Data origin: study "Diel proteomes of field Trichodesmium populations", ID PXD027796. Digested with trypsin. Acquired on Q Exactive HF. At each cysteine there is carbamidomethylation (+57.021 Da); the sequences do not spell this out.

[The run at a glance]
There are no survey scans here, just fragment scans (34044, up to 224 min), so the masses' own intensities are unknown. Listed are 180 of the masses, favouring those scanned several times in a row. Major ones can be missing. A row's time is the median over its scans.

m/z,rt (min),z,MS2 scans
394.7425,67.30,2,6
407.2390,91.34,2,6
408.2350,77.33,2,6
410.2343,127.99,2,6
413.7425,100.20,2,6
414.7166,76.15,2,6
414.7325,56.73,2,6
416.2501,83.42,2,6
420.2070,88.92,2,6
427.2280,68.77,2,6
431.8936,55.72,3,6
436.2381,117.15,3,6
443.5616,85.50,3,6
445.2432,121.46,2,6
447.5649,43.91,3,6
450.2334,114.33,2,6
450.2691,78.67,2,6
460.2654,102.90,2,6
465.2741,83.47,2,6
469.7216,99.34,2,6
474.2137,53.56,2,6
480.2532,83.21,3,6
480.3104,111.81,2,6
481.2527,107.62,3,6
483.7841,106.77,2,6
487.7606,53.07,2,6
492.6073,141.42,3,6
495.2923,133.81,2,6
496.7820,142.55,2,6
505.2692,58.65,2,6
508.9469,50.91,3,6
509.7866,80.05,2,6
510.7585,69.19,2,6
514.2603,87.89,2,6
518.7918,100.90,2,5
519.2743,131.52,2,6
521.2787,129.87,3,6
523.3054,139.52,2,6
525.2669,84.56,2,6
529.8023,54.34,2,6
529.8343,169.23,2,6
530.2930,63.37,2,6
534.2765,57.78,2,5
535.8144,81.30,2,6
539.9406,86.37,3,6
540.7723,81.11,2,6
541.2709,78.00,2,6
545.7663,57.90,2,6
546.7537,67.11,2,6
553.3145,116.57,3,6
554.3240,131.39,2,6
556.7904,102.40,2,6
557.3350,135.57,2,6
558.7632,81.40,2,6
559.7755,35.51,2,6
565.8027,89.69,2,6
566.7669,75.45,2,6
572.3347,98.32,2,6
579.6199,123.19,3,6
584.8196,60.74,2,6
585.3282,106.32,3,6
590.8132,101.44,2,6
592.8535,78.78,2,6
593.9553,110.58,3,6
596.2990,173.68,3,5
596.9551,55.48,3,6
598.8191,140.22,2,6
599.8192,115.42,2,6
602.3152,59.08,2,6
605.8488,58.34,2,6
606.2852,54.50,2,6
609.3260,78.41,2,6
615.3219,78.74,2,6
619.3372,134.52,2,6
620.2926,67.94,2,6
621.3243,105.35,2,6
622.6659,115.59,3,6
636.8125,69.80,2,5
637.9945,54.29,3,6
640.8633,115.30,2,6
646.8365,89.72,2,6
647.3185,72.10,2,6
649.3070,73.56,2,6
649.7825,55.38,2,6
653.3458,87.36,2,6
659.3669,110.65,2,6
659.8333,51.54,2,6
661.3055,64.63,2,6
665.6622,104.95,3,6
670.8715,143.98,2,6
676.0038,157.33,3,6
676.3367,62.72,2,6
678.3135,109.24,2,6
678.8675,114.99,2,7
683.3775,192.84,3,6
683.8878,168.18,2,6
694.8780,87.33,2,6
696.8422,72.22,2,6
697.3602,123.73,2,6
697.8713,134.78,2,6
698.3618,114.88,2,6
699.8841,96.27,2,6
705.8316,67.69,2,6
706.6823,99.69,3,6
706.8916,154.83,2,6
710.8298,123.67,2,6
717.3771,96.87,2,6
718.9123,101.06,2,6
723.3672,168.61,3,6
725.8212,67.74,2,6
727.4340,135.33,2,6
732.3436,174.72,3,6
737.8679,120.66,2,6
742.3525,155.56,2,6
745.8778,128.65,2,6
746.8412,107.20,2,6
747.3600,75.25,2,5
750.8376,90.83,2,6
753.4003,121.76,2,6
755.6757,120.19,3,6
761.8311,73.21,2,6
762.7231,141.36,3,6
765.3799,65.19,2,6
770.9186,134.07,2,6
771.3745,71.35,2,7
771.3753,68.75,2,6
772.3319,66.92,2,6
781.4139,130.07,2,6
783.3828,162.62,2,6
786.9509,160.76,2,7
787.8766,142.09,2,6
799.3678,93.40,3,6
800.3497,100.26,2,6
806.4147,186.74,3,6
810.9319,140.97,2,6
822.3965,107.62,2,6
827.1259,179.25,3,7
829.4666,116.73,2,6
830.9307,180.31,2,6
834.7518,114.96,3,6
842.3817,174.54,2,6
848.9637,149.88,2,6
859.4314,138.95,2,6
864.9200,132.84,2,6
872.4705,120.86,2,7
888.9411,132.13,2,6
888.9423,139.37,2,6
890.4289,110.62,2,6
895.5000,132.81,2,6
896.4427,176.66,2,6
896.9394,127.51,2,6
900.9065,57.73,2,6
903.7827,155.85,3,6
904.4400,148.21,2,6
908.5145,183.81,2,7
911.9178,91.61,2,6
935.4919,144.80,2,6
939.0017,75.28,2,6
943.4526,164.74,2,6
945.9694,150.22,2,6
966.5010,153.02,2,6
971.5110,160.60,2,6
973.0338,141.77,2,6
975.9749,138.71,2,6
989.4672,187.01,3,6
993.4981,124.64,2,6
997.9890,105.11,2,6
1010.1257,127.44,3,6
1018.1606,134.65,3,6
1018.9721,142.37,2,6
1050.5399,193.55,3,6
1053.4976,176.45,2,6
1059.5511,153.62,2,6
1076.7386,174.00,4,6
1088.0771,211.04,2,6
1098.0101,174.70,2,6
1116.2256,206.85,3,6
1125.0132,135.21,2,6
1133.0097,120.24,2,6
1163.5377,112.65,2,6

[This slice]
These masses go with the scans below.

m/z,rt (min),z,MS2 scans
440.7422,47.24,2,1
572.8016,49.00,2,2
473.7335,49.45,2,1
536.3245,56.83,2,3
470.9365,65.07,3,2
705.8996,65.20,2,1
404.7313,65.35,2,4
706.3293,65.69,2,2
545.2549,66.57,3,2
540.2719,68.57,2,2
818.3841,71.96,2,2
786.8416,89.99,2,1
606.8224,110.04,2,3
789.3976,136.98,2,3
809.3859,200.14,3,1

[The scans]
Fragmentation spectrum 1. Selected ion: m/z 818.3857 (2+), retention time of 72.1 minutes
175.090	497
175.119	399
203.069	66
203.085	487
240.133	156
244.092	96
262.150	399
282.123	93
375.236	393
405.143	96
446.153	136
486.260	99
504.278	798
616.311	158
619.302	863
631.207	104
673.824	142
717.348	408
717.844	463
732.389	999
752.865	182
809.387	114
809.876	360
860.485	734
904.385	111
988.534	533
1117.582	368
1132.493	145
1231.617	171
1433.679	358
What it could be: {"MASDNEQKLDELSR": "99%"}
Fragment assignments:
mz,ion
175.119,y1 +R
262.150,y2 +S
375.236,y3 +L
504.278,y4 +E
619.302,y5 +D
732.389,y6 +L
860.485,y7 +K
988.534,y8 +Q
1117.582,y9 +E
1231.617,y10 +N
616.311,y10^2+
673.824,y11^2+ +D
1433.679,y12 +S
717.348,y12^2+
752.865,y13^2+ +A
203.085,b2 +MA
405.143,b4 +SD
904.385,b8
1132.493,b10 +LD
486.260,y4-H2O
631.207,b6-NH3
175.090,a2
809.387,parent-H2O^2+
809.876,parent-NH3^2+
244.092,int(NE)
446.153,int(SDNE)
717.844,y12^2+ isotope

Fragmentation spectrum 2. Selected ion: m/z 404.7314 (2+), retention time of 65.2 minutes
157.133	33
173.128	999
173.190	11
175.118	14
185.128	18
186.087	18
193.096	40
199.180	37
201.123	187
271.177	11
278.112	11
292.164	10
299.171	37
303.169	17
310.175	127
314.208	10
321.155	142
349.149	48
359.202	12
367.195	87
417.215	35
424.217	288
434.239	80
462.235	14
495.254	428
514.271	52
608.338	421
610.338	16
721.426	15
What it could be: {"SLIAGGYK": "99%"}
Fragment assignments:
mz,ion
310.175,y2 +YK
367.195,y3 +G
424.217,y4 +G
495.254,y5 +A
608.338,y6 +I
721.426,y7 +L
201.123,b2 +SL
314.208,b3 +I
292.164,y2-H2O
173.128,a2
157.133,int(IA-CO)
185.128,int(IA)
186.087,int(AGG)
278.112,int(GGY)
299.171,int(IAGG)
349.149,int(AGGY)

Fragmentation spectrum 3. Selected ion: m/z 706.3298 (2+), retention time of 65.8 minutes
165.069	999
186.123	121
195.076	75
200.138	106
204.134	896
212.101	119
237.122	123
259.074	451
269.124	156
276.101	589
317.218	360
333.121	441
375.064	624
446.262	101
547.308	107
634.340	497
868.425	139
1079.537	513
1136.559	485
What it could be: {"M[Oxidation]QGPNYASTEIGK": "99%"}
Fragment assignments:
mz,ion
204.134,y2 +GK
317.218,y3 +I
446.262,y4 +E
547.308,y5 +T
634.340,y6 +S
1079.537,y10
1136.559,y11 +G
276.101,b2 +M[Oxidation]Q
333.121,b3 +G
186.123,y2-H2O
212.101,b2-CH4SO
259.074,b2-NH3
269.124,b3-CH4SO

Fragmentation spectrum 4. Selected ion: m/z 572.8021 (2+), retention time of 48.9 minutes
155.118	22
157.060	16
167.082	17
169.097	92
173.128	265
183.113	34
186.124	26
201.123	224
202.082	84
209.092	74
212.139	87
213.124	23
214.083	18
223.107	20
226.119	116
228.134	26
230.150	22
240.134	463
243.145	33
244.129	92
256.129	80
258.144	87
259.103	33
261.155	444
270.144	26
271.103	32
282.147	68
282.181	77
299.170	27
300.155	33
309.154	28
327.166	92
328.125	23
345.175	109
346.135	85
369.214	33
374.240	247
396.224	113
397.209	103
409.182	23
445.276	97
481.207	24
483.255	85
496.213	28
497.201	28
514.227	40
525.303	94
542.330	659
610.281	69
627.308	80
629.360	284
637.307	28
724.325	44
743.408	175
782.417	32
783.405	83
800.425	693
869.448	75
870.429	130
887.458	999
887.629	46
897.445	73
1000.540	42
What it could be: {"GSLSGNSPALNK": "99%"}
Fragment assignments:
mz,ion
261.155,y2 +NK
374.240,y3 +L
445.276,y4 +A
542.330,y5 +P
629.360,y6 +S
743.408,y7 +N
800.425,y8 +G
887.458,y9 +S
1000.540,y10 +L
258.144,b3 +GSL
345.175,b4 +S
243.145,y2-H2O
244.129,y2-NH3
525.303,y5-NH3
782.417,y8-H2O
783.405,y8-NH3
869.448,y9-H2O
870.429,y9-NH3
240.134,b3-H2O
327.166,b4-H2O
230.150,a3
169.097,int(PA)
173.128,int(SL-CO)
183.113,int(SL-H2O)
201.123,int(SL)
202.082,int(NS)
228.134,int(LN)
256.129,int(SPA)
259.103,int(SGN)
282.181,int(PAL)
299.170,int(ALN)
346.135,int(SGNS)
369.214,int(SPAL)
396.224,int(PALN)

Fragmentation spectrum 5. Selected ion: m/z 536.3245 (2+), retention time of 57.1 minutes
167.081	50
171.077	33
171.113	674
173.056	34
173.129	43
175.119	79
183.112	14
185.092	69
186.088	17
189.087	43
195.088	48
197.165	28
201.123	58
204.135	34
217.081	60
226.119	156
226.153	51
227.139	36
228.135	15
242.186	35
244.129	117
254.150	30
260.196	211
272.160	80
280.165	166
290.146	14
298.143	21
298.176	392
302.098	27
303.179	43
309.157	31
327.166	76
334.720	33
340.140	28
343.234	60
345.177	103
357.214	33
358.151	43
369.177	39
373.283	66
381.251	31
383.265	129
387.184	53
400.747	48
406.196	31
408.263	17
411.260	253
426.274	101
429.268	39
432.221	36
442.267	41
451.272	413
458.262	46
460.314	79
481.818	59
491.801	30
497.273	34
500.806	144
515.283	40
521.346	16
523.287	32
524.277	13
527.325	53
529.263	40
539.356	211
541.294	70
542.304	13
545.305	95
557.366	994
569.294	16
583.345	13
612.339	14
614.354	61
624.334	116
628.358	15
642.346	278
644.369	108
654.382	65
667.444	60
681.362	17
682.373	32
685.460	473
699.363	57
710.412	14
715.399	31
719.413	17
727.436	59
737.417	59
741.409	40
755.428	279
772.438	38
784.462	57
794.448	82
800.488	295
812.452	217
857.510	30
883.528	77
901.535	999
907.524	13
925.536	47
What it could be: {"AVTDKPSLIK": "99%"}
Fragment assignments:
mz,ion
260.196,y2 +IK
373.283,y3 +L
460.314,y4 +S
557.366,y5 +P
685.460,y6 +K
343.234,y6^2+
800.488,y7 +D
400.747,y7^2+
901.535,y8 +T
451.272,y8^2+
500.806,y9^2+ +V
171.113,b2 +AV
272.160,b3 +T
387.184,b4 +D
515.283,b5 +K
612.339,b6 +P
699.363,b7 +S
812.452,b8 +L
925.536,b9 +I
242.186,y2-H2O
539.356,y5-H2O
667.444,y6-H2O
334.720,y6-NH3^2+
883.528,y8-H2O
442.267,y8-H2O^2+
491.801,y9-H2O^2+
254.150,b3-H2O
369.177,b4-H2O
497.273,b5-H2O
681.362,b7-H2O
794.448,b8-H2O
907.524,b9-H2O
784.462,a8
527.325,parent-H2O^2+
167.081,int(PS-H2O)
173.129,int(VT-CO)
183.112,int(VT-H2O)
185.092,int(PS)
189.087,int(TD-CO)
201.123,int(VT)
217.081,int(TD)
226.153,int(KP)
244.129,int(DK)
280.165,int(PSL-H2O)
298.176,int(PSL)
327.166,int(TDK-H2O)
345.177,int(TDK)
411.260,int(PSLI)
426.274,int(KPSL)
Likely co-fragmented peptide: DGEQVLEQR (2+), giving b2 173.056, y1 175.119, b3 302.098, y2 303.179, y3 432.221, y4 545.305, y5 644.369

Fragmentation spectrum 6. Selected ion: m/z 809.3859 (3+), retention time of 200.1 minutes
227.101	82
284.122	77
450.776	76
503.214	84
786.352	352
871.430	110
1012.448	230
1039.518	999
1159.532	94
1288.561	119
What it could be: {"HLGWEYPEFEVPPDALSHFR": "90%"}
Fragment assignments:
mz,ion
1039.518,y9
786.352,b6
1012.448,b8 +PE
1288.561,b10 +FE
227.101,int(PE)
284.122,int(PDA)
503.214,int(PEFE)

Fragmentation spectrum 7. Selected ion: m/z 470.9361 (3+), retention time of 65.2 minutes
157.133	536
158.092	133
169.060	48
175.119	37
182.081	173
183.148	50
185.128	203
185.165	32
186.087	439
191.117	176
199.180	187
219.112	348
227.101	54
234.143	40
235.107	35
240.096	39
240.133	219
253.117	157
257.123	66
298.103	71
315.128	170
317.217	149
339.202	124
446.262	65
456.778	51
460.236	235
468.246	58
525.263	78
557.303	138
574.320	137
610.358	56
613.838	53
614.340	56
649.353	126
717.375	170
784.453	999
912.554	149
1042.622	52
What it could be: {"LANAEKPLQEGIK": "99%"}
Fragment assignments:
mz,ion
317.217,y3 +GIK
446.262,y4 +E
574.320,y5 +Q
784.453,y7 +PL
912.554,y8 +K
456.778,y8^2+
613.838,y11^2+ +NAE
649.353,y12^2+ +A
185.128,b2 +LA
157.133,a2
158.092,int(AN-CO)
186.087,int(AN)
257.123,int(ANA)
315.128,int(NAE)
339.202,int(PLQ)
468.246,int(PLQE)
525.263,int(PLQEG)
614.340,y11^2+ isotope

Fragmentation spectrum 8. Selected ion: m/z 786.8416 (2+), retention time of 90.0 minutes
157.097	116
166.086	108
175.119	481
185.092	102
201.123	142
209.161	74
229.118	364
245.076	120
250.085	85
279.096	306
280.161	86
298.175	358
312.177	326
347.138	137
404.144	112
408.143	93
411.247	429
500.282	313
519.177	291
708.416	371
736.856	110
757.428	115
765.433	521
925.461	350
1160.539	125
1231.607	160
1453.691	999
What it could be: {"[Gln->pyro-Glu]-QEYDECGPSIVHR": "99%"}
Fragment assignments:
mz,ion
175.119,y1 +R
312.177,y2 +H
411.247,y3 +V
708.416,y6 +PSI
765.433,y7 +G
925.461,y8 +C
404.144,b3 +[Gln->pyro-Glu]-QEY
519.177,b4 +D
157.097,int(PS-CO)
185.092,int(PS)
201.123,int(SI)
245.076,int(DE)
279.096,int(YD)
298.175,int(PSI)

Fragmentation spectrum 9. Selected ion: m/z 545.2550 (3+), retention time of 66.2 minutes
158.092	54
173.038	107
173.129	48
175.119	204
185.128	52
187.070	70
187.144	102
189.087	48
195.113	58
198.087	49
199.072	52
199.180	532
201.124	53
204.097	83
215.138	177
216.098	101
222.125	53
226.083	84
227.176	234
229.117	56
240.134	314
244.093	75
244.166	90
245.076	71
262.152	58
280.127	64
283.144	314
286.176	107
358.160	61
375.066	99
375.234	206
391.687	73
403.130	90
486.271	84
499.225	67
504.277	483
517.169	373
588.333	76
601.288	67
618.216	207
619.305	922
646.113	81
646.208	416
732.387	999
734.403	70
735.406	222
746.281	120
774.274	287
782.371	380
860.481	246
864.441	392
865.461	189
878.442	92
What it could be: {"M[Oxidation]ASD[Dehydrated]NEQKLDELSR": "35%", "M[Oxidation]AS[Dehydrated]DNEQKLDELSR": "25%", "M[Oxidation]ASDNE[Dehydrated]QKLDELSR": "25%"}
These differ only in where the modification sits.
Fragment assignments, assuming the first:
mz,ion
175.119,y1 +R
262.152,y2 +S
375.234,y3 +L
504.277,y4 +E
619.305,y5 +D
732.387,y6 +L
860.481,y7 +K
403.130,b4
517.169,b5 +N
646.208,b6 +E
774.274,b7 +Q
158.092,y1-NH3
486.271,y4-H2O
601.288,y5-H2O
499.225,b9-H2O^2+
618.216,a6
746.281,a7
173.129,int(LS-CO)
201.124,int(LS)
216.098,int(NE-CO)
226.083,int(NE-H2O)
229.117,int(LD)
244.093,int(NE)
245.076,int(DE)
358.160,int(LDE)

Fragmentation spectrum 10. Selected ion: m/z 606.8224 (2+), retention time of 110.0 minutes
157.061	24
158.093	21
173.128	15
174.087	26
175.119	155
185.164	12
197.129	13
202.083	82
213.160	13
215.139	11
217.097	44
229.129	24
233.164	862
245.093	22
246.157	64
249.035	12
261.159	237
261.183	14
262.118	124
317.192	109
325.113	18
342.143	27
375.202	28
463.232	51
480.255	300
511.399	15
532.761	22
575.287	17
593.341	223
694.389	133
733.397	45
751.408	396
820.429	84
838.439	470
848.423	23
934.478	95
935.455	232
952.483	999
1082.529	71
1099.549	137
What it could be: {"LFNSGTLYAAR": "99%"}
Fragment assignments:
mz,ion
175.119,y1 +R
246.157,y2 +A
317.192,y3 +A
480.255,y4 +Y
593.341,y5 +L
694.389,y6 +T
751.408,y7 +G
838.439,y8 +S
952.483,y9 +N
1099.549,y10 +F
261.159,b2 +LF
375.202,b3 +N
158.093,y1-NH3
229.129,y2-NH3
463.232,y4-NH3
820.429,y8-H2O
934.478,y9-H2O
935.455,y9-NH3
1082.529,y10-NH3
233.164,a2
174.087,int(NS-CO)
197.129,int(TL-H2O)
202.083,int(NS)
215.139,int(TL)
262.118,int(FN)

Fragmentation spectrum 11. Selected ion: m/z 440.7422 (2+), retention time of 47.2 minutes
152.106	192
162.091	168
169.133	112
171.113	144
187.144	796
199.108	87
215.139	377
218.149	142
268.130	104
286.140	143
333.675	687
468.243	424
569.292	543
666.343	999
What it could be: {"LTPTSYAK": "95%"}
Fragment assignments:
mz,ion
218.149,y2 +AK
468.243,y4 +SY
569.292,y5 +T
666.343,y6 +P
333.675,y6^2+
215.139,b2 +LT
187.144,a2
171.113,int(TP-CO)
199.108,int(TP)
268.130,int(PTS-H2O)
286.140,int(PTS)

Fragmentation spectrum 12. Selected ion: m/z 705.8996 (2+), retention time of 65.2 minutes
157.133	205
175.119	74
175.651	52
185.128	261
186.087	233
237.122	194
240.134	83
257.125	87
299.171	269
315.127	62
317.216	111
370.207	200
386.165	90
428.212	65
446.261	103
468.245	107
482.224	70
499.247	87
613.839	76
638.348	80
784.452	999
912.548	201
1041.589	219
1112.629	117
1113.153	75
The same neutral mass as scan 7, in a different charge state and at about the same time. The peaks in common include that scan's b2, y3, y4, y7, y8 and y11^2+.
What it could be: {"LANAEKPLQEGIK": "99%"}
Fragment assignments:
mz,ion
317.216,y3 +GIK
446.261,y4 +E
784.452,y7 +PLQ
912.548,y8 +K
1041.589,y9 +E
1112.629,y10 +A
613.839,y11^2+ +N
185.128,b2 +LA
299.171,b3 +N
370.207,b4 +A
499.247,b5 +E
482.224,b5-NH3
157.133,a2
186.087,int(AN)
257.125,int(ANA)
315.127,int(NAE)
386.165,int(ANAE)
428.212,int(LQEG)
468.245,int(PLQE)
638.348,int(PLQEGI)

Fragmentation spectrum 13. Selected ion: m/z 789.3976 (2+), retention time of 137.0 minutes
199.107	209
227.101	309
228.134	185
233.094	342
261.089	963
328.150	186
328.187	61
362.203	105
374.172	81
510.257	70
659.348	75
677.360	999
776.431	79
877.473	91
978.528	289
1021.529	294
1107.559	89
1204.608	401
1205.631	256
What it could be: {"MEIPETTVPAFSAGK": "99%"}
Fragment assignments:
mz,ion
362.203,y4
677.360,y7 +PAF
776.431,y8 +V
877.473,y9 +T
978.528,y10 +T
1107.559,y11 +E
1204.608,y12 +P
659.348,y13^2+ +I
261.089,b2 +ME
374.172,b3 +I
233.094,a2
199.107,int(PE-CO)
227.101,int(PE)
328.150,int(PET)

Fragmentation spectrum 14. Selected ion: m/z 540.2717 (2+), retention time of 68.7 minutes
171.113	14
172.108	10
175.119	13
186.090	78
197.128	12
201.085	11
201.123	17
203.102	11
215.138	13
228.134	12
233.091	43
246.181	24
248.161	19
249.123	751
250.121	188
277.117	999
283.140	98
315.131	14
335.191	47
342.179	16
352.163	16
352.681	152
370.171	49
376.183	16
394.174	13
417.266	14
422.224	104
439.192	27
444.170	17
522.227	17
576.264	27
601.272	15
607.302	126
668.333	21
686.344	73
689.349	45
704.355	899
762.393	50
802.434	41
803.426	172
What it could be: {"FEVPGQSSTK": "99%"}
Fragment assignments:
mz,ion
248.161,y2 +TK
335.191,y3 +S
422.224,y4 +S
607.302,y6 +GQ
704.355,y7 +P
352.681,y7^2+
803.426,y8 +V
277.117,b2 +FE
376.183,b3 +V
686.344,y7-H2O
249.123,a2
197.128,int(VP)
283.140,int(PGQ)
370.171,int(PGQS)

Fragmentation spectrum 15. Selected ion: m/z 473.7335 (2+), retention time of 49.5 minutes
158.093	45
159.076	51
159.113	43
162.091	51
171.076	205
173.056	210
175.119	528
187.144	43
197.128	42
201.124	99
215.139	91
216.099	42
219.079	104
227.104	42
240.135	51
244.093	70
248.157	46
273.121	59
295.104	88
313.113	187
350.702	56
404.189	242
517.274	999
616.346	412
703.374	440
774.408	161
What it could be: {"GDASVLNDR": "99%"}
Fragment assignments:
mz,ion
175.119,y1 +R
404.189,y3 +ND
517.274,y4 +L
616.346,y5 +V
703.374,y6 +S
774.408,y7 +A
173.056,b2 +GD
244.093,b3 +A
158.093,y1-NH3
273.121,y2-NH3
313.113,b4-H2O
216.099,a3
159.076,int(AS)

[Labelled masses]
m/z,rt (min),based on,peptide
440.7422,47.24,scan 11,LTPTSYAK
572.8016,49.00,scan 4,GSLSGNSPALNK
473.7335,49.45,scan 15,GDASVLNDR
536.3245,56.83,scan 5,AVTDKPSLIK
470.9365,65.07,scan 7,LANAEKPLQEGIK
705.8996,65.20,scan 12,LANAEKPLQEGIK
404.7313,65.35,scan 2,SLIAGGYK
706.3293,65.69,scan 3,M[Oxidation]QGPNYASTEIGK
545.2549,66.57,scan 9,M[Oxidation]ASD[Dehydrated]NEQKLDELSR (site uncertain)
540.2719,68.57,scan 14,FEVPGQSSTK
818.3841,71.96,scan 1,MASDNEQKLDELSR
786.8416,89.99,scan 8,[Gln->pyro-Glu]-QEYDECGPSIVHR
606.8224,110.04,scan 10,LFNSGTLYAAR
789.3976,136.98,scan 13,MEIPETTVPAFSAGK
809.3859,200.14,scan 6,HLGWEYPEFEVPPDALSHFR